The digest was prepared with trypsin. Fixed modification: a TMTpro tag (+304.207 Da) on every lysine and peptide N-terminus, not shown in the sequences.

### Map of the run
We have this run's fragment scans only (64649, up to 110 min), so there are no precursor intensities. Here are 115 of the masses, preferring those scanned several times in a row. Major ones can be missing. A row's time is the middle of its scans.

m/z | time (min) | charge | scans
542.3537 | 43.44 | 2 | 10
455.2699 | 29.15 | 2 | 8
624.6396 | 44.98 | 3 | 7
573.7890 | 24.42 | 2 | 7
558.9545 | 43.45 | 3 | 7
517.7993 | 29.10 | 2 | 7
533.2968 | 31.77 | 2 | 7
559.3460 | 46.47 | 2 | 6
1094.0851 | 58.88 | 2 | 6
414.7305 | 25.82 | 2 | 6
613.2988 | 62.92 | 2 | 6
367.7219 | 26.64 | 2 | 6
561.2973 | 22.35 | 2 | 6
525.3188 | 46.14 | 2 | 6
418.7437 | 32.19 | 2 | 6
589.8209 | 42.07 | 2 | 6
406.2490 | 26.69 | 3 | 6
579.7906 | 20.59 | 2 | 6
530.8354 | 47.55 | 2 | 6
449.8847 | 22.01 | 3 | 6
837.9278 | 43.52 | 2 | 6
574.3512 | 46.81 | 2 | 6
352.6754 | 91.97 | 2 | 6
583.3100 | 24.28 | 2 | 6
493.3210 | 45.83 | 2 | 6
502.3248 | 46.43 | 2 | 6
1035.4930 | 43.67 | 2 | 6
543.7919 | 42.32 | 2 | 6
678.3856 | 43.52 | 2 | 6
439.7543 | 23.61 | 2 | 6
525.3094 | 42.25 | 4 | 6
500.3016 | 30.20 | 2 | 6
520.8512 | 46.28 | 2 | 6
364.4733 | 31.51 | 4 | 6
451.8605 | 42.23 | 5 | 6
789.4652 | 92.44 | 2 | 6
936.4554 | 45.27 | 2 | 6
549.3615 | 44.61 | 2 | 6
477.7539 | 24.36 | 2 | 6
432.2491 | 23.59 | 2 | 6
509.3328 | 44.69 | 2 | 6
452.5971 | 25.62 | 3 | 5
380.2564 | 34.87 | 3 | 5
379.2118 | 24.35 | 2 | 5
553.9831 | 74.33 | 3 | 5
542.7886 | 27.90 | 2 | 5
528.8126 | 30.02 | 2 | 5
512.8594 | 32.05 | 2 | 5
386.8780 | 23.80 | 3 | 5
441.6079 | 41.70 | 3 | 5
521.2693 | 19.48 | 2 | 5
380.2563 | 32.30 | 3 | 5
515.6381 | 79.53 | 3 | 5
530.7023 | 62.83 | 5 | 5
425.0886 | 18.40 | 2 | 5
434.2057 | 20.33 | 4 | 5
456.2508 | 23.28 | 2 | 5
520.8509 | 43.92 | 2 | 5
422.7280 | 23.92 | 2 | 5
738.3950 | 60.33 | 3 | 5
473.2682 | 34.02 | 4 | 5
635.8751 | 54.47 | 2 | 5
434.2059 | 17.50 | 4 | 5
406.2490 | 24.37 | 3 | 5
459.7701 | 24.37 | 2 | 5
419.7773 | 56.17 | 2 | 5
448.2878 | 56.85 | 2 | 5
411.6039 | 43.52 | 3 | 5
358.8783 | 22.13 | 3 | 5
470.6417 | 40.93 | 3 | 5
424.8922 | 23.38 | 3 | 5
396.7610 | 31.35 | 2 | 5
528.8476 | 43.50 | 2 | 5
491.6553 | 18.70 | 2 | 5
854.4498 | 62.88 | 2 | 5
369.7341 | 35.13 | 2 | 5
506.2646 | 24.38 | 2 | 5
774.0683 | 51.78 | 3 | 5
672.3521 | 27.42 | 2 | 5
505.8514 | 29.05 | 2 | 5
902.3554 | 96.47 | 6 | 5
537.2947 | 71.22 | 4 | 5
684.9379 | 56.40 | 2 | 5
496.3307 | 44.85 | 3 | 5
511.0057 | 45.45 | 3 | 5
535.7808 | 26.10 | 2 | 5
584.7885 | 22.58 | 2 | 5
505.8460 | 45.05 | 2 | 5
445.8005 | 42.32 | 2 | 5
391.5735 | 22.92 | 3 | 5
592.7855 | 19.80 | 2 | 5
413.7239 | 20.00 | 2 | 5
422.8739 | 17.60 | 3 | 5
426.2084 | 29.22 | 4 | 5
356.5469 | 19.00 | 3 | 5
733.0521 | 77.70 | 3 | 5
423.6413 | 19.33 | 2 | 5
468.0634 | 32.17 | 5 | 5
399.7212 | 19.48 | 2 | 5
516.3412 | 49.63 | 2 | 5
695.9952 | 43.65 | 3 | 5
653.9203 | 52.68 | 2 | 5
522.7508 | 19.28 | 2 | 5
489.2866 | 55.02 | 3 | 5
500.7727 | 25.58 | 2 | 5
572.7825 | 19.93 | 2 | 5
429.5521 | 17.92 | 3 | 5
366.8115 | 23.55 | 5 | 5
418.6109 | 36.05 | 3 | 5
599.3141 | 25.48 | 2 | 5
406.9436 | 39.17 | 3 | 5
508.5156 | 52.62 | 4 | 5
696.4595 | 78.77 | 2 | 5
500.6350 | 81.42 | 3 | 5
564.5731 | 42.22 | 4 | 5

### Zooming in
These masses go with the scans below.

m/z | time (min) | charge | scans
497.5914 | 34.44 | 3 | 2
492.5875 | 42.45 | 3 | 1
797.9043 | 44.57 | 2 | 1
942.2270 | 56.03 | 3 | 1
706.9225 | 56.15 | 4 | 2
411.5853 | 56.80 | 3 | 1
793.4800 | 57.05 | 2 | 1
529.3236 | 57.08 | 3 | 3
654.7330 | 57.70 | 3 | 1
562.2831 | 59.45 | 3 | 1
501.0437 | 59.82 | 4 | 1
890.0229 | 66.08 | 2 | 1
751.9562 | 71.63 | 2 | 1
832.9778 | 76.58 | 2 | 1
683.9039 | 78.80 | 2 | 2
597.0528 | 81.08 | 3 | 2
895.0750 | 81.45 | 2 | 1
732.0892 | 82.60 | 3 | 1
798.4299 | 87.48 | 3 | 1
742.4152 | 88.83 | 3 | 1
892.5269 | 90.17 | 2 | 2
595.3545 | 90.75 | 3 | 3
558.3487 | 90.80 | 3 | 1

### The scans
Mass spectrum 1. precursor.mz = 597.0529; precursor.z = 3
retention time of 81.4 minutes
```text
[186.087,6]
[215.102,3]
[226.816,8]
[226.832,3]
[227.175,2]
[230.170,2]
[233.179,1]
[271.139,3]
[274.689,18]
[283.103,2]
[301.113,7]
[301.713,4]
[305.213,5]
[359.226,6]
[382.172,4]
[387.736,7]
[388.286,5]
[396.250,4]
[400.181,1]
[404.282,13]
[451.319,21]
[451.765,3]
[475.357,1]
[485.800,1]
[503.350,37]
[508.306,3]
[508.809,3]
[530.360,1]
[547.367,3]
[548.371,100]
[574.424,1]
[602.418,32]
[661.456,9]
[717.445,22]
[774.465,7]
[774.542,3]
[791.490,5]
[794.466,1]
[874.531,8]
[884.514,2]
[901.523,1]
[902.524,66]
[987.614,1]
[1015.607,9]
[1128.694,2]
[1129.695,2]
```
Candidate sequences: {"VVVDGQILLPK": "99%"}
Labelled peaks:
```text
[186.087,6] GQ internal
[215.102,3] VD internal
[226.816,8] n/a
[226.832,3] n/a
[227.175,2] IL internal
[230.170,2] n/a
[233.179,1] n/a
[271.139,3] n/a
[274.689,18] y2^2
[283.103,2] n/a
[301.113,7] DGQ internal
[301.713,4] n/a
[305.213,5] intact tag
[359.226,6] n/a
[382.172,4] n/a
[387.736,7] n/a
[388.286,5] n/a
[396.250,4] n/a
[400.181,1] VDGQ internal
[404.282,13] b1
[451.319,21] y1
[451.765,3] n/a
[475.357,1] a2
[485.800,1] n/a
[503.350,37] b2
[508.306,3] n/a
[508.809,3] n/a
[530.360,1] y2-18
[547.367,3] n/a
[548.371,100] y2
[574.424,1] a3
[602.418,32] b3
[661.456,9] y3
[717.445,22] b4
[774.465,7] b5
[774.542,3] y4
[791.490,5] n/a
[794.466,1] n/a
[874.531,8] a6
[884.514,2] b6-18
[901.523,1] n/a
[902.524,66] b6
[987.614,1] a7
[1015.607,9] b7
[1128.694,2] b8
[1129.695,2] b8 iso1
```

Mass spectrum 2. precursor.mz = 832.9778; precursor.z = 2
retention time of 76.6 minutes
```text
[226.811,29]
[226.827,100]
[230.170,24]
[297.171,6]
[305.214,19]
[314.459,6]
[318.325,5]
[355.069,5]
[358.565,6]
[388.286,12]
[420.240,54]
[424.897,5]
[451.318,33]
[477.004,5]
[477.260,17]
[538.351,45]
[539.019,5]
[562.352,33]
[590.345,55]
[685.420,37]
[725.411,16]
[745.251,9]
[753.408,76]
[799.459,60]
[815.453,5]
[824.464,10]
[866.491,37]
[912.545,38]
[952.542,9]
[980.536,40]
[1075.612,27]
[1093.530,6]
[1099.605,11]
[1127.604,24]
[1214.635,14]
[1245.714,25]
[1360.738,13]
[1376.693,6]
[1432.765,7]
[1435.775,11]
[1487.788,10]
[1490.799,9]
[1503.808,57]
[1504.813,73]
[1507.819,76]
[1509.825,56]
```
Candidate sequences: {"DGLYLNFSK": "99%"}
Labelled peaks:
```text
[226.811,29] n/a
[226.827,100] n/a
[230.170,24] n/a
[297.171,6] n/a
[305.214,19] intact tag
[314.459,6] n/a
[318.325,5] n/a
[355.069,5] n/a
[358.565,6] n/a
[388.286,12] n/a
[420.240,54] b1
[424.897,5] n/a
[451.318,33] y1
[477.004,5] n/a
[477.260,17] b2
[538.351,45] y2
[539.019,5] n/a
[562.352,33] a3
[590.345,55] b3
[685.420,37] y3
[725.411,16] a4
[745.251,9] n/a
[753.408,76] b4
[799.459,60] y4
[815.453,5] n/a
[824.464,10] precursor-17^2
[866.491,37] b5
[912.545,38] y5
[952.542,9] a6
[980.536,40] b6
[1075.612,27] y6
[1093.530,6] n/a
[1099.605,11] a7
[1127.604,24] b7
[1214.635,14] b8
[1245.714,25] y8
[1360.738,13] n/a
[1376.693,6] n/a
[1432.765,7] n/a
[1435.775,11] n/a
[1487.788,10] n/a
[1490.799,9] n/a
[1503.808,57] n/a
[1504.813,73] n/a
[1507.819,76] n/a
[1509.825,56] n/a
```

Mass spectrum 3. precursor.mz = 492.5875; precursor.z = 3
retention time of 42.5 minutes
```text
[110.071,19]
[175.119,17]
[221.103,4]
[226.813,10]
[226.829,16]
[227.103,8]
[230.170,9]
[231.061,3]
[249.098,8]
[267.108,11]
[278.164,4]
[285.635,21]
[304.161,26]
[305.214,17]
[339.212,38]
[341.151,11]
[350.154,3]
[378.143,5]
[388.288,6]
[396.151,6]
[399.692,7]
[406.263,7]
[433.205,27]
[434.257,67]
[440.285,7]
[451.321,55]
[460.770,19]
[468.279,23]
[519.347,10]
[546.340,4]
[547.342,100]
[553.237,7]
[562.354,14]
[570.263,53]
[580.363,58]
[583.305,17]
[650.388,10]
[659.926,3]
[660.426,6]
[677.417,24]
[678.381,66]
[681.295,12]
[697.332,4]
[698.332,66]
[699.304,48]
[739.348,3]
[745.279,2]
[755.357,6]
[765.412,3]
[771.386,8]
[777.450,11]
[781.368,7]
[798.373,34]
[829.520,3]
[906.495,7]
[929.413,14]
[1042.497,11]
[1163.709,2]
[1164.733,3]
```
Candidate sequences: {"ELMVQ(+0.98)HEER": "99%"}
Labelled peaks:
```text
[110.071,19] immonium H
[175.119,17] y1
[221.103,4] n/a
[226.813,10] n/a
[226.829,16] n/a
[227.103,8] n/a
[230.170,9] n/a
[231.061,3] n/a
[249.098,8] n/a
[267.108,11] Q(+0.98)H internal
[278.164,4] n/a
[285.635,21] y4^2
[304.161,26] y2
[305.214,17] intact tag
[339.212,38] n/a
[341.151,11] y5-18^2
[350.154,3] y5^2
[378.143,5] Q(+0.98)HE-18 internal
[388.288,6] n/a
[396.151,6] Q(+0.98)HE internal
[399.692,7] y6^2
[406.263,7] a1
[433.205,27] y3
[434.257,67] b1
[440.285,7] n/a
[451.321,55] n/a
[460.770,19] n/a
[468.279,23] n/a
[519.347,10] a2
[546.340,4] n/a
[547.342,100] b2
[553.237,7] y4-17
[562.354,14] n/a
[570.263,53] y4
[580.363,58] n/a
[583.305,17] n/a
[650.388,10] a3
[659.926,3] n/a
[660.426,6] n/a
[677.417,24] n/a
[678.381,66] b3
[681.295,12] y5-18
[697.332,4] n/a
[698.332,66] n/a
[699.304,48] y5
[739.348,3] n/a
[745.279,2] n/a
[755.357,6] n/a
[765.412,3] n/a
[771.386,8] n/a
[777.450,11] b4
[781.368,7] n/a
[798.373,34] y6
[829.520,3] n/a
[906.495,7] b5
[929.413,14] y7
[1042.497,11] y8
[1163.709,2] n/a
[1164.733,3] n/a
```

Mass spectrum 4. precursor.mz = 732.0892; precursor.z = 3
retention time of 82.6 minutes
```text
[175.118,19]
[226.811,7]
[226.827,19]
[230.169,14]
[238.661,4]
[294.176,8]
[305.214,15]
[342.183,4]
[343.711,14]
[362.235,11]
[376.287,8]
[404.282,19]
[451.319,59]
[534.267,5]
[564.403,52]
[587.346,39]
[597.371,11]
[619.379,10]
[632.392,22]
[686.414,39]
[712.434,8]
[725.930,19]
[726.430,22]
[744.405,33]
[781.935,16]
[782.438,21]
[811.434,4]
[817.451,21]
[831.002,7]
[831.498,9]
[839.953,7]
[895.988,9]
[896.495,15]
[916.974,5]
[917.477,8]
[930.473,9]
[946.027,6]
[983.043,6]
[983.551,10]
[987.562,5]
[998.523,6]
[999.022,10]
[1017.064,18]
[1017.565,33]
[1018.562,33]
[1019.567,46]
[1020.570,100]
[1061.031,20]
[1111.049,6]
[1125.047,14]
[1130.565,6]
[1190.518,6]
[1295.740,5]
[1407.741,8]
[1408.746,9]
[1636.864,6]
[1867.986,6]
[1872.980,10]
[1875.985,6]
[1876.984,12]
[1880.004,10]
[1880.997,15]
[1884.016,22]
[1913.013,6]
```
Candidate sequences: {"VLDKEAWPLMVER": "99%"}
Labelled peaks:
```text
[175.118,19] y1
[226.811,7] n/a
[226.827,19] n/a
[230.169,14] n/a
[238.661,4] n/a
[294.176,8] n/a
[305.214,15] intact tag
[342.183,4] n/a
[343.711,14] n/a
[362.235,11] n/a
[376.287,8] a1
[404.282,19] b1
[451.319,59] n/a
[534.267,5] y4
[564.403,52] n/a
[587.346,39] n/a
[597.371,11] b5^2
[619.379,10] n/a
[632.392,22] b3
[686.414,39] n/a
[712.434,8] n/a
[725.930,19] b7^2
[726.430,22] b7^2 iso1
[744.405,33] y6
[781.935,16] y10^2
[782.438,21] y10^2 iso1
[811.434,4] n/a
[817.451,21] n/a
[831.002,7] b9^2
[831.498,9] b9^2 iso1
[839.953,7] n/a
[895.988,9] y12^2
[896.495,15] y12^2 iso1
[916.974,5] n/a
[917.477,8] n/a
[930.473,9] n/a
[946.027,6] n/a
[983.043,6] n/a
[983.551,10] n/a
[987.562,5] n/a
[998.523,6] n/a
[999.022,10] n/a
[1017.064,18] n/a
[1017.565,33] n/a
[1018.562,33] n/a
[1019.567,46] n/a
[1020.570,100] n/a
[1061.031,20] n/a
[1111.049,6] n/a
[1125.047,14] n/a
[1130.565,6] y9
[1190.518,6] n/a
[1295.740,5] n/a
[1407.741,8] n/a
[1408.746,9] n/a
[1636.864,6] n/a
[1867.986,6] n/a
[1872.980,10] n/a
[1875.985,6] n/a
[1876.984,12] n/a
[1880.004,10] n/a
[1880.997,15] n/a
[1884.016,22] n/a
[1913.013,6] n/a
```
Likely interfering peptide: GPQVMLGYWQRPDATDEIIK, charge 4, m/z 732.15; its peaks: y1 451.319, y2 564.403, b3 587.346, b4 686.414, b5 817.451, b7 987.562

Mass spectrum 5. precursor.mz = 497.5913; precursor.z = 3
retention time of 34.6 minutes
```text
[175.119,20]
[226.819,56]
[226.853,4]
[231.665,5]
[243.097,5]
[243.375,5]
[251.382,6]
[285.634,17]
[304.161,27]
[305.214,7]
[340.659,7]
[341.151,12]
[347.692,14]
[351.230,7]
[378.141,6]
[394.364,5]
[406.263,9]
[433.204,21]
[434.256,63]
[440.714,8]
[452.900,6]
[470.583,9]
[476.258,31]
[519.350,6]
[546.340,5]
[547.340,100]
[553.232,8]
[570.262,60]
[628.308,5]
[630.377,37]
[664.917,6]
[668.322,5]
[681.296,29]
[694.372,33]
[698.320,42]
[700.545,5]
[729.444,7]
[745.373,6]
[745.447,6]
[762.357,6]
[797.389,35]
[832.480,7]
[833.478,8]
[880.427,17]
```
Against scan 3, the neutral mass is about 15.01 Da heavier. The peaks in common include that scan's b1, b2, y1, y2, y3, y4 and y4^2.
Candidate sequences: {"ELM(+15.99)VQHEER": "99%"}
Labelled peaks:
```text
[175.119,20] y1
[226.819,56] n/a
[226.853,4] n/a
[231.665,5] n/a
[243.097,5] n/a
[243.375,5] n/a
[251.382,6] n/a
[285.634,17] y4^2
[304.161,27] y2
[305.214,7] intact tag
[340.659,7] y5-18^2
[341.151,12] y5-17^2
[347.692,14] n/a
[351.230,7] n/a
[378.141,6] n/a
[394.364,5] n/a
[406.263,9] a1
[433.204,21] y3
[434.256,63] b1
[440.714,8] n/a
[452.900,6] n/a
[470.583,9] n/a
[476.258,31] precursor-64^3
[519.350,6] a2
[546.340,5] n/a
[547.340,100] b2
[553.232,8] y4-17
[570.262,60] y4
[628.308,5] n/a
[630.377,37] b3-64
[664.917,6] n/a
[668.322,5] n/a
[681.296,29] y5-17
[694.372,33] b3
[698.320,42] y5
[700.545,5] n/a
[729.444,7] b4-64
[745.373,6] n/a
[745.447,6] n/a
[762.357,6] n/a
[797.389,35] y6
[832.480,7] n/a
[833.478,8] n/a
[880.427,17] y7-64
```

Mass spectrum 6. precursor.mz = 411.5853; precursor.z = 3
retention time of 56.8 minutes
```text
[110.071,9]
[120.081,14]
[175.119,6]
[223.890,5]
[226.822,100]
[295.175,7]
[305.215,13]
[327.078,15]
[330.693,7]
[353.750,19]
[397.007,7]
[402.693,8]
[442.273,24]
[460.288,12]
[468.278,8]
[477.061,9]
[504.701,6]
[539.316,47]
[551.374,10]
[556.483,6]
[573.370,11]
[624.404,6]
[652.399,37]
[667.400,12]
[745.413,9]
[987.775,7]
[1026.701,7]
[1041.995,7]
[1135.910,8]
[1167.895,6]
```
Candidate sequences: {"HFALATIR": "85%"}
Labelled peaks:
```text
[110.071,9] immonium H
[120.081,14] immonium F
[175.119,6] y1
[223.890,5] n/a
[226.822,100] n/a
[295.175,7] b2^2
[305.215,13] intact tag
[327.078,15] n/a
[330.693,7] b3^2
[353.750,19] n/a
[397.007,7] n/a
[402.693,8] n/a
[442.273,24] b1
[460.288,12] y4
[468.278,8] n/a
[477.061,9] n/a
[504.701,6] n/a
[539.316,47] n/a
[551.374,10] n/a
[556.483,6] n/a
[573.370,11] y5
[624.404,6] n/a
[652.399,37] n/a
[667.400,12] n/a
[745.413,9] n/a
[987.775,7] n/a
[1026.701,7] n/a
[1041.995,7] n/a
[1135.910,8] n/a
[1167.895,6] n/a
```

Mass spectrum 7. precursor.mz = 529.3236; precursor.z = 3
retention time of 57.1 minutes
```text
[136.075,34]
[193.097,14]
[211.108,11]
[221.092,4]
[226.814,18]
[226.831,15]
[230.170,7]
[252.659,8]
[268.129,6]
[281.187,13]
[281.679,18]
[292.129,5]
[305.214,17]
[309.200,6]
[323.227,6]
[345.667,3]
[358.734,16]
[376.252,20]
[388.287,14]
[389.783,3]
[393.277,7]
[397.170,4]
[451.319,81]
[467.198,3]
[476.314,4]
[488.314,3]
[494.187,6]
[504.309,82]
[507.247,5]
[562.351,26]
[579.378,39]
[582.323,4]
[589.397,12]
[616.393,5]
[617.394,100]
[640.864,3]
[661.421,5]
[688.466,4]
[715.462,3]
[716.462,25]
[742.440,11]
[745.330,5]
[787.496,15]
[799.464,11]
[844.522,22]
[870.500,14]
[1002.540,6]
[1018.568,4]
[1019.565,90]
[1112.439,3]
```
Candidate sequences: {"AQLVAGYQK": "99%"}
Labelled peaks:
```text
[136.075,34] immonium Y
[193.097,14] GY-28 internal
[211.108,11] n/a
[221.092,4] GY internal
[226.814,18] n/a
[226.831,15] n/a
[230.170,7] n/a
[252.659,8] n/a
[268.129,6] n/a
[281.187,13] n/a
[281.679,18] y2-17^2
[292.129,5] YQ internal
[305.214,17] intact tag
[309.200,6] n/a
[323.227,6] n/a
[345.667,3] n/a
[358.734,16] n/a
[376.252,20] b1
[388.287,14] n/a
[389.783,3] n/a
[393.277,7] n/a
[397.170,4] n/a
[451.319,81] y1
[467.198,3] n/a
[476.314,4] a2
[488.314,3] n/a
[494.187,6] n/a
[504.309,82] b2
[507.247,5] n/a
[562.351,26] y2-17
[579.378,39] y2
[582.323,4] n/a
[589.397,12] a3
[616.393,5] n/a
[617.394,100] b3
[640.864,3] n/a
[661.421,5] n/a
[688.466,4] a4
[715.462,3] n/a
[716.462,25] b4
[742.440,11] y3
[745.330,5] n/a
[787.496,15] b5
[799.464,11] y4
[844.522,22] b6
[870.500,14] y5
[1002.540,6] n/a
[1018.568,4] n/a
[1019.565,90] n/a
[1112.439,3] n/a
```

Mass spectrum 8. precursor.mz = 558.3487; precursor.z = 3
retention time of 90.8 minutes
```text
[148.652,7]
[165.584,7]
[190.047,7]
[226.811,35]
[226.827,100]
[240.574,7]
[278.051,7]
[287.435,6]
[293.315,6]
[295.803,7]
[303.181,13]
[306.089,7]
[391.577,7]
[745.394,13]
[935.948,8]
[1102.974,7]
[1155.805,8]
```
Candidate sequences: unassigned

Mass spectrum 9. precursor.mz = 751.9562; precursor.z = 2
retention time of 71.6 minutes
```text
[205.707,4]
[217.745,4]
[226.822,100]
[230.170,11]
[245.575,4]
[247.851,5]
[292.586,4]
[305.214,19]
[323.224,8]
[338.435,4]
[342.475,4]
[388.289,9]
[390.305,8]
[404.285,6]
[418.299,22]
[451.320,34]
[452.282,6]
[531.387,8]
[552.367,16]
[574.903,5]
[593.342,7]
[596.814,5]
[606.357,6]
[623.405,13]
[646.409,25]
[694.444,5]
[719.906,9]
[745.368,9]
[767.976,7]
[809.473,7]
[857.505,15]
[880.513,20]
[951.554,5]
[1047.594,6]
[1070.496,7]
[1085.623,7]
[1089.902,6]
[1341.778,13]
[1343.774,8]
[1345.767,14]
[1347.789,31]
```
Candidate sequences: {"LLDYAATK": "99%"}
Labelled peaks:
```text
[205.707,4] n/a
[217.745,4] n/a
[226.822,100] n/a
[230.170,11] n/a
[245.575,4] n/a
[247.851,5] n/a
[292.586,4] n/a
[305.214,19] intact tag
[323.224,8] n/a
[338.435,4] n/a
[342.475,4] n/a
[388.289,9] n/a
[390.305,8] a1
[404.285,6] n/a
[418.299,22] b1
[451.320,34] y1
[452.282,6] n/a
[531.387,8] b2
[552.367,16] y2
[574.903,5] n/a
[593.342,7] n/a
[596.814,5] n/a
[606.357,6] n/a
[623.405,13] y3
[646.409,25] b3
[694.444,5] y4
[719.906,9] n/a
[745.368,9] n/a
[767.976,7] n/a
[809.473,7] b4
[857.505,15] y5
[880.513,20] b5
[951.554,5] b6
[1047.594,6] n/a
[1070.496,7] n/a
[1085.623,7] y7
[1089.902,6] n/a
[1341.778,13] n/a
[1343.774,8] n/a
[1345.767,14] n/a
[1347.789,31] n/a
```

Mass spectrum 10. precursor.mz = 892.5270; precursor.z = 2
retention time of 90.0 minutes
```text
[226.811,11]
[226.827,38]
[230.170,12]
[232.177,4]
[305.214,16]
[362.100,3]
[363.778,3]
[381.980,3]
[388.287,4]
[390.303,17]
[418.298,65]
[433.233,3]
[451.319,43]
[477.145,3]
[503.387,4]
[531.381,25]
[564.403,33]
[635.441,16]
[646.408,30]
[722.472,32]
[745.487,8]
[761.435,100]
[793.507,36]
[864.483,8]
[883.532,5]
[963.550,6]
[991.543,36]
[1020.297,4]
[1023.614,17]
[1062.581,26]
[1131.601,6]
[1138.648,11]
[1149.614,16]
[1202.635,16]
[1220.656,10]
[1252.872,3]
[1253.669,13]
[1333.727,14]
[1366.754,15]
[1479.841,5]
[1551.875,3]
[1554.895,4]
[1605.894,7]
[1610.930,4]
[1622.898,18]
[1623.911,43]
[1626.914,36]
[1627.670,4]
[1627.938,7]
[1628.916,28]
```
Candidate sequences: {"LIDDMVASALK": "99%"}
Labelled peaks:
```text
[226.811,11] n/a
[226.827,38] n/a
[230.170,12] n/a
[232.177,4] n/a
[305.214,16] intact tag
[362.100,3] DDM internal
[363.778,3] n/a
[381.980,3] n/a
[388.287,4] n/a
[390.303,17] a1
[418.298,65] b1
[433.233,3] n/a
[451.319,43] y1
[477.145,3] n/a
[503.387,4] a2
[531.381,25] b2
[564.403,33] y2
[635.441,16] y3
[646.408,30] b3
[722.472,32] y4
[745.487,8] n/a
[761.435,100] b4
[793.507,36] y5
[864.483,8] n/a
[883.532,5] n/a
[963.550,6] a6
[991.543,36] b6
[1020.297,4] n/a
[1023.614,17] y7
[1062.581,26] b7
[1131.601,6] b8-18
[1138.648,11] y8
[1149.614,16] b8
[1202.635,16] b9-18
[1220.656,10] b9
[1252.872,3] n/a
[1253.669,13] y9
[1333.727,14] b10
[1366.754,15] y10
[1479.841,5] n/a
[1551.875,3] n/a
[1554.895,4] n/a
[1605.894,7] n/a
[1610.930,4] n/a
[1622.898,18] n/a
[1623.911,43] n/a
[1626.914,36] n/a
[1627.670,4] n/a
[1627.938,7] n/a
[1628.916,28] n/a
```

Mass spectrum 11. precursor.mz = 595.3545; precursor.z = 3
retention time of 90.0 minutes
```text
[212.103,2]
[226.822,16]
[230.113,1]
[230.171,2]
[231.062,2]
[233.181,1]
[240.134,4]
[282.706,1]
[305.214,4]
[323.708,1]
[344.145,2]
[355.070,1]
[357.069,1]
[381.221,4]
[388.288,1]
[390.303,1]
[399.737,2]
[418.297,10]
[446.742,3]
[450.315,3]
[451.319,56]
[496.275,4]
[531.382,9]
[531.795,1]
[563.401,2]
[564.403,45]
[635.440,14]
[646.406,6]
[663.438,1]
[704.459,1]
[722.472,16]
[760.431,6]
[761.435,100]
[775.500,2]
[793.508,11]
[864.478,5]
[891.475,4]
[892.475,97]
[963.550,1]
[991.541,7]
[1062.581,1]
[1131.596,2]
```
Same neutral mass as scan 10, at another charge and at about the same time. Recurring here: that scan's b4, b6, b7, y1, y2, y3, y4 and y5.
Candidate sequences: {"LIDDMVASALK": "99%"}
Labelled peaks:
```text
[212.103,2] ASA-18 internal
[226.822,16] n/a
[230.113,1] ASA internal
[230.171,2] n/a
[231.062,2] DD internal
[233.181,1] n/a
[240.134,4] n/a
[282.706,1] y2^2
[305.214,4] intact tag
[323.708,1] n/a
[344.145,2] IDD internal
[355.070,1] n/a
[357.069,1] n/a
[381.221,4] n/a
[388.288,1] n/a
[390.303,1] a1
[399.737,2] n/a
[418.297,10] b1
[446.742,3] n/a
[450.315,3] n/a
[451.319,56] y1
[496.275,4] n/a
[531.382,9] b2
[531.795,1] n/a
[563.401,2] n/a
[564.403,45] y2
[635.440,14] y3
[646.406,6] b3
[663.438,1] n/a
[704.459,1] y4-18
[722.472,16] y4
[760.431,6] n/a
[761.435,100] b4
[775.500,2] y5-18
[793.508,11] y5
[864.478,5] a5
[891.475,4] n/a
[892.475,97] b5
[963.550,1] a6
[991.541,7] b6
[1062.581,1] b7
[1131.596,2] b8-18
```

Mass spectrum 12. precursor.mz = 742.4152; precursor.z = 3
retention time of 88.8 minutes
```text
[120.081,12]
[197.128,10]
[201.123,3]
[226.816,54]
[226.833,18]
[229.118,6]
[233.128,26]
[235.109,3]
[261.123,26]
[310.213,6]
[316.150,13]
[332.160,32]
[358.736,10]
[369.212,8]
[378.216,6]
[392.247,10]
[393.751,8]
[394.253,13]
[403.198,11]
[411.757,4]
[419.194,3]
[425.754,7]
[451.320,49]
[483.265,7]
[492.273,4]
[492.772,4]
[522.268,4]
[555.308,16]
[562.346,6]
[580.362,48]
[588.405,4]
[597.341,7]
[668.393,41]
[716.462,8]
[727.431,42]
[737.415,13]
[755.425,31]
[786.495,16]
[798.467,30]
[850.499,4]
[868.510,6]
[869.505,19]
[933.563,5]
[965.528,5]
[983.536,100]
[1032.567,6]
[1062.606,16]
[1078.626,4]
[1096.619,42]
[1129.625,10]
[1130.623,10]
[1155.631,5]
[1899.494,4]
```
Candidate sequences: {"SYLSLDLPYAAFEK": "99%"}
Labelled peaks:
```text
[120.081,12] immonium F
[197.128,10] n/a
[201.123,3] LS internal
[226.816,54] n/a
[226.833,18] n/a
[229.118,6] LD internal
[233.128,26] PY-28 internal
[235.109,3] YA internal
[261.123,26] PY internal
[310.213,6] n/a
[316.150,13] SLD internal
[332.160,32] PYA internal
[358.736,10] n/a
[369.212,8] n/a
[378.216,6] n/a
[392.247,10] b1
[393.751,8] n/a
[394.253,13] n/a
[403.198,11] PYAA internal
[411.757,4] n/a
[419.194,3] AAFE internal
[425.754,7] n/a
[451.320,49] y1
[483.265,7] n/a
[492.273,4] n/a
[492.772,4] n/a
[522.268,4] n/a
[555.308,16] b2
[562.346,6] y2-18
[580.362,48] y2
[588.405,4] n/a
[597.341,7] n/a
[668.393,41] b3
[716.462,8] n/a
[727.431,42] y3
[737.415,13] b4-18
[755.425,31] b4
[786.495,16] n/a
[798.467,30] y4
[850.499,4] b5-18
[868.510,6] b5
[869.505,19] y5
[933.563,5] n/a
[965.528,5] b6-18
[983.536,100] b6
[1032.567,6] y6
[1062.606,16] n/a
[1078.626,4] n/a
[1096.619,42] b7
[1129.625,10] y7
[1130.623,10] y7 iso1
[1155.631,5] n/a
[1899.494,4] n/a
```

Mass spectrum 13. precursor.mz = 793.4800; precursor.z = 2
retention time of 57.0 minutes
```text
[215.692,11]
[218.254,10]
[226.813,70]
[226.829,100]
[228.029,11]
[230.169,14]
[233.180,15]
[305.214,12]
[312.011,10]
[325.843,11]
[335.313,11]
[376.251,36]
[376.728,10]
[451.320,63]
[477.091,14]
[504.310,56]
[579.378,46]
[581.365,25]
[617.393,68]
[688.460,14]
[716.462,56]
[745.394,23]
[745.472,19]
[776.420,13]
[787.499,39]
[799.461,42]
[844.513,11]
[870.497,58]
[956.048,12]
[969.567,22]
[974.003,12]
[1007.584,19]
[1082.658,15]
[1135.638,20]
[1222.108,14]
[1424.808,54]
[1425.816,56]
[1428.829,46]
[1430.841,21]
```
The same neutral mass as scan 7, at another charge and at about the same time. Shared peaks include scan 7's b3, b4, b5, b6, y1, y2, y4 and y5.
Candidate sequences: {"AQLVAGYQK": "99%"}
Labelled peaks:
```text
[215.692,11] n/a
[218.254,10] n/a
[226.813,70] n/a
[226.829,100] n/a
[228.029,11] n/a
[230.169,14] n/a
[233.180,15] n/a
[305.214,12] intact tag
[312.011,10] n/a
[325.843,11] n/a
[335.313,11] n/a
[376.251,36] b1
[376.728,10] n/a
[451.320,63] y1
[477.091,14] n/a
[504.310,56] b2
[579.378,46] y2
[581.365,25] n/a
[617.393,68] b3
[688.460,14] n/a
[716.462,56] b4
[745.394,23] n/a
[745.472,19] n/a
[776.420,13] n/a
[787.499,39] b5
[799.461,42] y4
[844.513,11] b6
[870.497,58] y5
[956.048,12] n/a
[969.567,22] y6
[974.003,12] n/a
[1007.584,19] b7
[1082.658,15] y7
[1135.638,20] b8
[1222.108,14] n/a
[1424.808,54] n/a
[1425.816,56] n/a
[1428.829,46] n/a
[1430.841,21] n/a
```

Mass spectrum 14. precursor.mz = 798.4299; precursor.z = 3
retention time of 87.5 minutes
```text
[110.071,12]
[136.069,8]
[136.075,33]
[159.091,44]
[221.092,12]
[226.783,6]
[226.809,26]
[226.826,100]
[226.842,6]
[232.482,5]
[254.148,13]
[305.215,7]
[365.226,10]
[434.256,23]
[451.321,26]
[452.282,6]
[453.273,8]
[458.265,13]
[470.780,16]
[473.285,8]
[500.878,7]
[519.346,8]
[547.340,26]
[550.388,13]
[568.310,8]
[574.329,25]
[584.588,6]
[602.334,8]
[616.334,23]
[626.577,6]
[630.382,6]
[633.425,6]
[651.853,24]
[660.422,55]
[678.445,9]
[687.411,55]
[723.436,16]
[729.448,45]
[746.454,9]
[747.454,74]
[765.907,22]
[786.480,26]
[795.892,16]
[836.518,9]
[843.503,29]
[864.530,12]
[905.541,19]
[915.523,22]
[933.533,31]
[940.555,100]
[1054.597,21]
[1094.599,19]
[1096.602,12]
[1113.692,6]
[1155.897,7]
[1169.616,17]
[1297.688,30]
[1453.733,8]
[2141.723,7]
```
Candidate sequences: {"EILSWYGADNPGVLTNLAR": "99%"}
Labelled peaks:
```text
[110.071,12] n/a
[136.069,8] n/a
[136.075,33] immonium Y
[159.091,44] immonium W
[221.092,12] YG internal
[226.783,6] n/a
[226.809,26] n/a
[226.826,100] n/a
[226.842,6] n/a
[232.482,5] n/a
[254.148,13] PGV internal
[305.215,7] intact tag
[365.226,10] n/a
[434.256,23] b1
[451.321,26] n/a
[452.282,6] n/a
[453.273,8] n/a
[458.265,13] n/a
[470.780,16] y9^2
[473.285,8] y4
[500.878,7] n/a
[519.346,8] a2
[547.340,26] b2
[550.388,13] n/a
[568.310,8] n/a
[574.329,25] y5
[584.588,6] n/a
[602.334,8] n/a
[616.334,23] n/a
[626.577,6] n/a
[630.382,6] n/a
[633.425,6] n/a
[651.853,24] n/a
[660.422,55] b3
[678.445,9] n/a
[687.411,55] y6
[723.436,16] n/a
[729.448,45] b4-18
[746.454,9] n/a
[747.454,74] b4
[765.907,22] n/a
[786.480,26] y7
[795.892,16] n/a
[836.518,9] n/a
[843.503,29] y8
[864.530,12] n/a
[905.541,19] a5
[915.523,22] b5-18
[933.533,31] b5
[940.555,100] y9
[1054.597,21] y10
[1094.599,19] n/a
[1096.602,12] b6
[1113.692,6] n/a
[1155.897,7] n/a
[1169.616,17] y11
[1297.688,30] y13
[1453.733,8] b10
[2141.723,7] n/a
```
Likely interfering peptide: FASLIEEHALDWQVK, charge 3, m/z 798.78; its peaks: y1 451.321, y2 550.388, y3 678.445, b4 723.436, b5 836.518, y4 864.530, b7 1094.599

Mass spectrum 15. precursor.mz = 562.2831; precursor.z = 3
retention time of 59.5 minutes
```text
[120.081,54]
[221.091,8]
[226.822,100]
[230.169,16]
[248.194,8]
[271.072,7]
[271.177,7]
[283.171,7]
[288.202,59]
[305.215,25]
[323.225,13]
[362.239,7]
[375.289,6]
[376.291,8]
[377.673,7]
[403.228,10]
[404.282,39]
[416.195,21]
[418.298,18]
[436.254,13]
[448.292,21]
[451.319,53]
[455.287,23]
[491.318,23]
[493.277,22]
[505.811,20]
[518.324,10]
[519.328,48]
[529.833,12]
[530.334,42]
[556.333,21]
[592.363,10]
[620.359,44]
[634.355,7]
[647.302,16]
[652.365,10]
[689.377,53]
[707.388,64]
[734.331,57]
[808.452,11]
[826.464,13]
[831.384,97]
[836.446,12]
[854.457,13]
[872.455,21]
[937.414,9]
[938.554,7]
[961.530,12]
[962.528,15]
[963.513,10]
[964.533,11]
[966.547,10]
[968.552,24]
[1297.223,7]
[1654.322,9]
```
Candidate sequences: {"VSESFPSEDDLR": "99%"}
Labelled peaks:
```text
[120.081,54] immonium F
[221.091,8] n/a
[226.822,100] n/a
[230.169,16] n/a
[248.194,8] n/a
[271.072,7] n/a
[271.177,7] y2-17
[283.171,7] n/a
[288.202,59] y2
[305.215,25] intact tag
[323.225,13] n/a
[362.239,7] n/a
[375.289,6] n/a
[376.291,8] a1
[377.673,7] n/a
[403.228,10] y3
[404.282,39] b1
[416.195,21] y7^2
[418.298,18] n/a
[436.254,13] n/a
[448.292,21] n/a
[451.319,53] n/a
[455.287,23] n/a
[491.318,23] b2
[493.277,22] n/a
[505.811,20] n/a
[518.324,10] n/a
[519.328,48] n/a
[529.833,12] n/a
[530.334,42] n/a
[556.333,21] n/a
[592.363,10] a3
[620.359,44] b3
[634.355,7] n/a
[647.302,16] y5
[652.365,10] n/a
[689.377,53] b4-18
[707.388,64] b4
[734.331,57] y6
[808.452,11] n/a
[826.464,13] a5
[831.384,97] y7
[836.446,12] b5-18
[854.457,13] b5
[872.455,21] n/a
[937.414,9] n/a
[938.554,7] n/a
[961.530,12] n/a
[962.528,15] n/a
[963.513,10] n/a
[964.533,11] n/a
[966.547,10] n/a
[968.552,24] n/a
[1297.223,7] n/a
[1654.322,9] n/a
```

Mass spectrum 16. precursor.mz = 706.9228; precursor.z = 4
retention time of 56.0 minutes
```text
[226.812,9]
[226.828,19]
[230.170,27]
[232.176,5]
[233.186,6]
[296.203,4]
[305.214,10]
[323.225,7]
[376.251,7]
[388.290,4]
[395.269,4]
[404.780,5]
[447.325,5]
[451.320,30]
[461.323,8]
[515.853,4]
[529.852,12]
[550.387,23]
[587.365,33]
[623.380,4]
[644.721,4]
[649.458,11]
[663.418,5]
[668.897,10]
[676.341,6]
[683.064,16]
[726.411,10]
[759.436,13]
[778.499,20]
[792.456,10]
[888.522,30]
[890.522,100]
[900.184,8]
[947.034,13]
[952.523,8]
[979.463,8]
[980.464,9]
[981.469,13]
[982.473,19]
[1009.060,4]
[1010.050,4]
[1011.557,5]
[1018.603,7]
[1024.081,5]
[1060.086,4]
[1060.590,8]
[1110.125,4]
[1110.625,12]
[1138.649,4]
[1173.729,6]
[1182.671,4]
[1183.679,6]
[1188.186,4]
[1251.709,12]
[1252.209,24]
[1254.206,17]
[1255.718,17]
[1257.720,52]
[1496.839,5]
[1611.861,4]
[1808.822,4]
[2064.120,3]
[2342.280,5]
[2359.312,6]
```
Candidate sequences: {"AKLHDYYKDEVVK": "99%"}
Labelled peaks:
```text
[226.812,9] n/a
[226.828,19] n/a
[230.170,27] n/a
[232.176,5] n/a
[233.186,6] n/a
[296.203,4] n/a
[305.214,10] intact tag
[323.225,7] n/a
[376.251,7] b1
[388.290,4] n/a
[395.269,4] n/a
[404.780,5] b2^2
[447.325,5] n/a
[451.320,30] y1
[461.323,8] b3^2
[515.853,4] n/a
[529.852,12] b4^2
[550.387,23] y2
[587.365,33] b5^2
[623.380,4] n/a
[644.721,4] b8^3
[649.458,11] y3
[663.418,5] y6^2
[668.897,10] b6^2
[676.341,6] n/a
[683.064,16] b9^3
[726.411,10] n/a
[759.436,13] YYK internal
[778.499,20] y4
[792.456,10] n/a
[888.522,30] n/a
[890.522,100] n/a
[900.184,8] n/a
[947.034,13] n/a
[952.523,8] y10^2
[979.463,8] n/a
[980.464,9] n/a
[981.469,13] n/a
[982.473,19] n/a
[1009.060,4] y11^2
[1010.050,4] n/a
[1011.557,5] n/a
[1018.603,7] n/a
[1024.081,5] n/a
[1060.086,4] n/a
[1060.590,8] n/a
[1110.125,4] n/a
[1110.625,12] n/a
[1138.649,4] n/a
[1173.729,6] b5
[1182.671,4] n/a
[1183.679,6] n/a
[1188.186,4] n/a
[1251.709,12] n/a
[1252.209,24] n/a
[1254.206,17] n/a
[1255.718,17] n/a
[1257.720,52] n/a
[1496.839,5] n/a
[1611.861,4] n/a
[1808.822,4] n/a
[2064.120,3] n/a
[2342.280,5] n/a
[2359.312,6] n/a
```

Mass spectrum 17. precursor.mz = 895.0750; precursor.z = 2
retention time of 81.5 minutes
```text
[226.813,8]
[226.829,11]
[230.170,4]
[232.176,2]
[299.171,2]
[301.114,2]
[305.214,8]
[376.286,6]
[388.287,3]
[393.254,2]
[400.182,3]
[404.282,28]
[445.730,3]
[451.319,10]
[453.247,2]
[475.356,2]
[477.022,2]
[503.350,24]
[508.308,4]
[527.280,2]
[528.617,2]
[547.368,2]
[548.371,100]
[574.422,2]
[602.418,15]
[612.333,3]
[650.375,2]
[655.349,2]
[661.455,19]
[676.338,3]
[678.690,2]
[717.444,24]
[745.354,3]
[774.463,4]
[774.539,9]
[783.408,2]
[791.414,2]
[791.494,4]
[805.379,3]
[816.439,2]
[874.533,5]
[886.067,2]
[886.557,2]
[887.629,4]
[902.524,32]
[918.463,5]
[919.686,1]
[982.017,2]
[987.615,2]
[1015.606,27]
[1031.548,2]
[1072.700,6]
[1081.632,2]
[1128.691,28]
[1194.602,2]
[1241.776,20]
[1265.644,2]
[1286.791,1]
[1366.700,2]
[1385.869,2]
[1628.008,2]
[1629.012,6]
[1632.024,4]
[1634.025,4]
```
The same neutral mass as scan 1, at another charge and at about the same time. The peaks in common include scan 1's b5, b6, b7, b8, y1, y2, y3 and y4.
Candidate sequences: {"VVVDGQILLPK": "99%"}
Labelled peaks:
```text
[226.813,8] n/a
[226.829,11] n/a
[230.170,4] n/a
[232.176,2] n/a
[299.171,2] GQI internal
[301.114,2] DGQ internal
[305.214,8] intact tag
[376.286,6] a1
[388.287,3] n/a
[393.254,2] n/a
[400.182,3] VDGQ internal
[404.282,28] b1
[445.730,3] n/a
[451.319,10] y1
[453.247,2] n/a
[475.356,2] a2
[477.022,2] n/a
[503.350,24] b2
[508.308,4] n/a
[527.280,2] n/a
[528.617,2] n/a
[547.368,2] n/a
[548.371,100] y2
[574.422,2] a3
[602.418,15] b3
[612.333,3] n/a
[650.375,2] n/a
[655.349,2] n/a
[661.455,19] y3
[676.338,3] n/a
[678.690,2] n/a
[717.444,24] b4
[745.354,3] n/a
[774.463,4] b5
[774.539,9] y4
[783.408,2] n/a
[791.414,2] n/a
[791.494,4] n/a
[805.379,3] n/a
[816.439,2] n/a
[874.533,5] a6
[886.067,2] precursor-18^2
[886.557,2] precursor-17^2
[887.629,4] y5
[902.524,32] b6
[918.463,5] n/a
[919.686,1] n/a
[982.017,2] n/a
[987.615,2] a7
[1015.606,27] b7
[1031.548,2] n/a
[1072.700,6] y7
[1081.632,2] n/a
[1128.691,28] b8
[1194.602,2] n/a
[1241.776,20] b9
[1265.644,2] n/a
[1286.791,1] y9
[1366.700,2] n/a
[1385.869,2] y10
[1628.008,2] n/a
[1629.012,6] n/a
[1632.024,4] n/a
[1634.025,4] n/a
```

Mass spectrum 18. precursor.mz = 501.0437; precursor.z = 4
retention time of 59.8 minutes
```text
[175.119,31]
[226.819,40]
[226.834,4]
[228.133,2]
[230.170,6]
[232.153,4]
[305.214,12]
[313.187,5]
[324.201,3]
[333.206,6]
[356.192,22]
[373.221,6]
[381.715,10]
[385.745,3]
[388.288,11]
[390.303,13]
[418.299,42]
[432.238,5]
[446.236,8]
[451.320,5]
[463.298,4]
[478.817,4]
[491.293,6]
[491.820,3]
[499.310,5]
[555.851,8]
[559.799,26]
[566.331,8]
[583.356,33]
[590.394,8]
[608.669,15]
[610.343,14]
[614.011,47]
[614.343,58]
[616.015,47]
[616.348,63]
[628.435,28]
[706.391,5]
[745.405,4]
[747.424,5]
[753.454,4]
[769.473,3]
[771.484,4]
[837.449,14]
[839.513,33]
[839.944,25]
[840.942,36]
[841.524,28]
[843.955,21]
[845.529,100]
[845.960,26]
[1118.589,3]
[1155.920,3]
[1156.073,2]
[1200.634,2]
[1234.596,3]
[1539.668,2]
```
Candidate sequences: {"WRDEINIYKR": "99%"}
Labelled peaks:
```text
[175.119,31] y1
[226.819,40] n/a
[226.834,4] n/a
[228.133,2] n/a
[230.170,6] n/a
[232.153,4] n/a
[305.214,12] intact tag
[313.187,5] n/a
[324.201,3] b2^2
[333.206,6] y5^3
[356.192,22] n/a
[373.221,6] n/a
[381.715,10] b3^2
[385.745,3] y3^2
[388.288,11] n/a
[390.303,13] n/a
[418.299,42] n/a
[432.238,5] n/a
[446.236,8] b4^2
[451.320,5] n/a
[463.298,4] a1
[478.817,4] n/a
[491.293,6] b1
[491.820,3] n/a
[499.310,5] y5^2
[555.851,8] y6^2
[559.799,26] b6^2
[566.331,8] n/a
[583.356,33] n/a
[590.394,8] y2-17
[608.669,15] n/a
[610.343,14] n/a
[614.011,47] n/a
[614.343,58] n/a
[616.015,47] n/a
[616.348,63] n/a
[628.435,28] n/a
[706.391,5] n/a
[745.405,4] n/a
[747.424,5] y9-17^2
[753.454,4] y3-17
[769.473,3] n/a
[771.484,4] n/a
[837.449,14] n/a
[839.513,33] n/a
[839.944,25] n/a
[840.942,36] n/a
[841.524,28] n/a
[843.955,21] n/a
[845.529,100] n/a
[845.960,26] n/a
[1118.589,3] b6
[1155.920,3] n/a
[1156.073,2] n/a
[1200.634,2] n/a
[1234.596,3] n/a
[1539.668,2] n/a
```

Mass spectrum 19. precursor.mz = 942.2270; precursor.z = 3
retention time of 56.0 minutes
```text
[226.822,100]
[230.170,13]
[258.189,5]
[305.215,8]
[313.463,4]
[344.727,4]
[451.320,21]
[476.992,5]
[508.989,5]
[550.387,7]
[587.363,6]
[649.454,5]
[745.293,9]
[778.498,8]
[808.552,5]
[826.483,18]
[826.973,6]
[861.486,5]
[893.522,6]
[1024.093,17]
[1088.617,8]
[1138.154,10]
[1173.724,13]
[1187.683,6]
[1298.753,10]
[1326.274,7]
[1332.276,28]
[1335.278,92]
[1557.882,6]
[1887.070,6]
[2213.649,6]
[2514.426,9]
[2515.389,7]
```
The same neutral mass as scan 16, in a different charge state and at about the same time. Shared peaks include that scan's b5, b5^2, y1, y2, y3 and y4.
Candidate sequences: {"AKLHDYYKDEVVK": "99%"}
Labelled peaks:
```text
[226.822,100] n/a
[230.170,13] n/a
[258.189,5] n/a
[305.215,8] intact tag
[313.463,4] n/a
[344.727,4] n/a
[451.320,21] y1
[476.992,5] n/a
[508.989,5] n/a
[550.387,7] y2
[587.363,6] b5^2
[649.454,5] y3
[745.293,9] n/a
[778.498,8] y4
[808.552,5] b2
[826.483,18] y8^2
[826.973,6] n/a
[861.486,5] n/a
[893.522,6] y5
[1024.093,17] b9^2
[1088.617,8] b10^2
[1138.154,10] b11^2
[1173.724,13] b5
[1187.683,6] b12^2
[1298.753,10] n/a
[1326.274,7] n/a
[1332.276,28] n/a
[1335.278,92] n/a
[1557.882,6] n/a
[1887.070,6] n/a
[2213.649,6] n/a
[2514.426,9] n/a
[2515.389,7] n/a
```

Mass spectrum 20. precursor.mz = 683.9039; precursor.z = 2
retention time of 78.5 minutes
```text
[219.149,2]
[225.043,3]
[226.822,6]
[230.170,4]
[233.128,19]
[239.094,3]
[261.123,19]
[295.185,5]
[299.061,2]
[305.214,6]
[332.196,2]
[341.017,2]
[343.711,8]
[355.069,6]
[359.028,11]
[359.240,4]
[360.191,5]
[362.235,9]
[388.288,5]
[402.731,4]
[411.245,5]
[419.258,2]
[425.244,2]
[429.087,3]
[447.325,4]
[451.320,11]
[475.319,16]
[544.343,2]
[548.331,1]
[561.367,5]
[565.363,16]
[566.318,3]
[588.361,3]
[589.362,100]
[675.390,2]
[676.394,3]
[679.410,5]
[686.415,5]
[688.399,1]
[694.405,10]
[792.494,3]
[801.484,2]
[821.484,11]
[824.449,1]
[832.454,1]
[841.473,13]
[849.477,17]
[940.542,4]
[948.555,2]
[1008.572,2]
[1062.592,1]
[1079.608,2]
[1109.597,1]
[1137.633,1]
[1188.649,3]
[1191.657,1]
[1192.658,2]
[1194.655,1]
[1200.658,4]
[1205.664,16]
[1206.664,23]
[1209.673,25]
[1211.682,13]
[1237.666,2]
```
Candidate sequences: {"NFLISEALR": "90%"}
Labelled peaks:
```text
[219.149,2] n/a
[225.043,3] n/a
[226.822,6] n/a
[230.170,4] n/a
[233.128,19] n/a
[239.094,3] n/a
[261.123,19] n/a
[295.185,5] n/a
[299.061,2] n/a
[305.214,6] intact tag
[332.196,2] n/a
[341.017,2] n/a
[343.711,8] n/a
[355.069,6] n/a
[359.028,11] n/a
[359.240,4] y3
[360.191,5] n/a
[362.235,9] n/a
[388.288,5] n/a
[402.731,4] n/a
[411.245,5] n/a
[419.258,2] b1
[425.244,2] n/a
[429.087,3] n/a
[447.325,4] n/a
[451.320,11] n/a
[475.319,16] n/a
[544.343,2] n/a
[548.331,1] n/a
[561.367,5] n/a
[565.363,16] n/a
[566.318,3] n/a
[588.361,3] n/a
[589.362,100] n/a
[675.390,2] precursor-17^2
[676.394,3] n/a
[679.410,5] b3
[686.415,5] n/a
[688.399,1] y6
[694.405,10] n/a
[792.494,3] b4
[801.484,2] y7
[821.484,11] n/a
[824.449,1] n/a
[832.454,1] n/a
[841.473,13] n/a
[849.477,17] n/a
[940.542,4] n/a
[948.555,2] y8
[1008.572,2] b6
[1062.592,1] n/a
[1079.608,2] b7
[1109.597,1] n/a
[1137.633,1] n/a
[1188.649,3] n/a
[1191.657,1] n/a
[1192.658,2] n/a
[1194.655,1] n/a
[1200.658,4] n/a
[1205.664,16] n/a
[1206.664,23] n/a
[1209.673,25] n/a
[1211.682,13] n/a
[1237.666,2] n/a
```
Likely interfering peptide: GINPYPYVFENK, charge 3, m/z 683.71; its peaks: y1 451.320, b2 475.319, y2 565.363, b3 589.362, b4 686.415, y3 694.405, y4 841.473, b5 849.477, y5 940.542, b7 1109.597, y7 1200.658

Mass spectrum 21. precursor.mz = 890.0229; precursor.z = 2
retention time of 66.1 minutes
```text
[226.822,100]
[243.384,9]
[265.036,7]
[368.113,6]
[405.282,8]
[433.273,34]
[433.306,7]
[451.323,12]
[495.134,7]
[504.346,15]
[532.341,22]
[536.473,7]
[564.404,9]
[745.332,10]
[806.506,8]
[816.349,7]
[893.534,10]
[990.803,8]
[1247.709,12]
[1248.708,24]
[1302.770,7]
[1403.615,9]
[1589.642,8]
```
Candidate sequences: {"QVPAWSQNLK": "99%"}
Labelled peaks:
```text
[226.822,100] n/a
[243.384,9] n/a
[265.036,7] n/a
[368.113,6] n/a
[405.282,8] a1
[433.273,34] b1
[433.306,7] y1-18
[451.323,12] y1
[495.134,7] n/a
[504.346,15] a2
[532.341,22] b2
[536.473,7] n/a
[564.404,9] y2
[745.332,10] n/a
[806.506,8] y4
[816.349,7] n/a
[893.534,10] y5
[990.803,8] n/a
[1247.709,12] y8
[1248.708,24] n/a
[1302.770,7] n/a
[1403.615,9] n/a
[1589.642,8] n/a
```

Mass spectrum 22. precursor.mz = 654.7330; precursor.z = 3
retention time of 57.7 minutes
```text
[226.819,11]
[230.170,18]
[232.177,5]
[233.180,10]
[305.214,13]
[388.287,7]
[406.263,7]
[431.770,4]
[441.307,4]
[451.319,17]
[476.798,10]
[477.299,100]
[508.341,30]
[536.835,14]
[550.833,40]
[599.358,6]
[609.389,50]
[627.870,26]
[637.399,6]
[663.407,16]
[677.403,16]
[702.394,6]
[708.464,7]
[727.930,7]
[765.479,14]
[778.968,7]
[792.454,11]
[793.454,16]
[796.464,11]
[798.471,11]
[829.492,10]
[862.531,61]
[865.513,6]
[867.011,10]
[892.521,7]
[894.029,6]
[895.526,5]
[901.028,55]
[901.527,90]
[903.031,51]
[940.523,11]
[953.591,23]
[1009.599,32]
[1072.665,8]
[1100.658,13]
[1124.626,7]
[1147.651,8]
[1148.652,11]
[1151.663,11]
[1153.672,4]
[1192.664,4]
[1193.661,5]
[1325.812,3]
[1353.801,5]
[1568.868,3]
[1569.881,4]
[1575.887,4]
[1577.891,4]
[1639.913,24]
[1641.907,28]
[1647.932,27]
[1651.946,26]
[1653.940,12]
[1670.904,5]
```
Candidate sequences: {"TKDFPGVTGK": "99%"}
Labelled peaks:
```text
[226.819,11] n/a
[230.170,18] n/a
[232.177,5] n/a
[233.180,10] n/a
[305.214,13] intact tag
[388.287,7] n/a
[406.263,7] b1
[431.770,4] y6^2
[441.307,4] n/a
[451.319,17] y1
[476.798,10] n/a
[477.299,100] b3^2
[508.341,30] y2
[536.835,14] n/a
[550.833,40] b4^2
[599.358,6] b5^2
[609.389,50] y3
[627.870,26] b6^2
[637.399,6] n/a
[663.407,16] n/a
[677.403,16] b7^2
[702.394,6] n/a
[708.464,7] y4
[727.930,7] b8^2
[765.479,14] y5
[778.968,7] y9^2
[792.454,11] KDFP internal
[793.454,16] n/a
[796.464,11] n/a
[798.471,11] n/a
[829.492,10] n/a
[862.531,61] y6
[865.513,6] n/a
[867.011,10] n/a
[892.521,7] n/a
[894.029,6] n/a
[895.526,5] n/a
[901.028,55] n/a
[901.527,90] n/a
[903.031,51] n/a
[940.523,11] n/a
[953.591,23] b3
[1009.599,32] y7
[1072.665,8] a4
[1100.658,13] b4
[1124.626,7] y8
[1147.651,8] n/a
[1148.652,11] n/a
[1151.663,11] n/a
[1153.672,4] n/a
[1192.664,4] n/a
[1193.661,5] n/a
[1325.812,3] a7
[1353.801,5] b7
[1568.868,3] n/a
[1569.881,4] n/a
[1575.887,4] n/a
[1577.891,4] n/a
[1639.913,24] n/a
[1641.907,28] n/a
[1647.932,27] n/a
[1651.946,26] n/a
[1653.940,12] n/a
[1670.904,5] n/a
```

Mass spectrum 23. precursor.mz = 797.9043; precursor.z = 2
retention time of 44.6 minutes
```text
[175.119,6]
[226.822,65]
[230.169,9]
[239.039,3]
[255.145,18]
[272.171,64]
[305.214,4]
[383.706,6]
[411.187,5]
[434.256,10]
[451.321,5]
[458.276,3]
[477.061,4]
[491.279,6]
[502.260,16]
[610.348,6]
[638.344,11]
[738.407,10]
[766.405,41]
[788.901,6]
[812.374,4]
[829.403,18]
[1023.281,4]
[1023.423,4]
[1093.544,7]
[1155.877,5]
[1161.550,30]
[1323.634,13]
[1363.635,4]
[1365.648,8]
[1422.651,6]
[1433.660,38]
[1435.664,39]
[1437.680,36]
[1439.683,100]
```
Candidate sequences: {"EGFQPTETQ(+0.98)PR": "98%"}
Labelled peaks:
```text
[175.119,6] y1
[226.822,65] n/a
[230.169,9] n/a
[239.039,3] n/a
[255.145,18] y2-17
[272.171,64] y2
[305.214,4] intact tag
[383.706,6] n/a
[411.187,5] n/a
[434.256,10] b1
[451.321,5] n/a
[458.276,3] n/a
[477.061,4] n/a
[491.279,6] b2
[502.260,16] y4
[610.348,6] a3
[638.344,11] b3
[738.407,10] a4
[766.405,41] b4
[788.901,6] precursor-18^2
[812.374,4] y7-17
[829.403,18] y7
[1023.281,4] n/a
[1023.423,4] n/a
[1093.544,7] b7
[1155.877,5] n/a
[1161.550,30] y10
[1323.634,13] b9
[1363.635,4] n/a
[1365.648,8] n/a
[1422.651,6] n/a
[1433.660,38] n/a
[1435.664,39] n/a
[1437.680,36] n/a
[1439.683,100] n/a
```

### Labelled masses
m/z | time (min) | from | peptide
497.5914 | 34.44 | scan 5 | ELM(+15.99)VQHEER
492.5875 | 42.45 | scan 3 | ELMVQ(+0.98)HEER
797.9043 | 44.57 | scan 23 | EGFQPTETQ(+0.98)PR
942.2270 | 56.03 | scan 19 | AKLHDYYKDEVVK
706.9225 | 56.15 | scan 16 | AKLHDYYKDEVVK
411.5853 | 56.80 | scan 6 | HFALATIR
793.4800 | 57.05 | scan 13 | AQLVAGYQK
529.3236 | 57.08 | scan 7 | AQLVAGYQK
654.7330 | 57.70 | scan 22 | TKDFPGVTGK
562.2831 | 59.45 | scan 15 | VSESFPSEDDLR
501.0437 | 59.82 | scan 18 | WRDEINIYKR
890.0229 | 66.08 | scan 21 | QVPAWSQNLK
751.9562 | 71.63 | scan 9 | LLDYAATK
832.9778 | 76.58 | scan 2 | DGLYLNFSK
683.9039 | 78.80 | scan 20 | NFLISEALR
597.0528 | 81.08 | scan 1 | VVVDGQILLPK
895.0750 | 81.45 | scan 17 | VVVDGQILLPK
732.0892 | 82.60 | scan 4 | VLDKEAWPLMVER
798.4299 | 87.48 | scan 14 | EILSWYGADNPGVLTNLAR
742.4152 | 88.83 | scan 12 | SYLSLDLPYAAFEK
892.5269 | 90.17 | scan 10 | LIDDMVASALK
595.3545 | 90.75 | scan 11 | LIDDMVASALK
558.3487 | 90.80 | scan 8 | unknown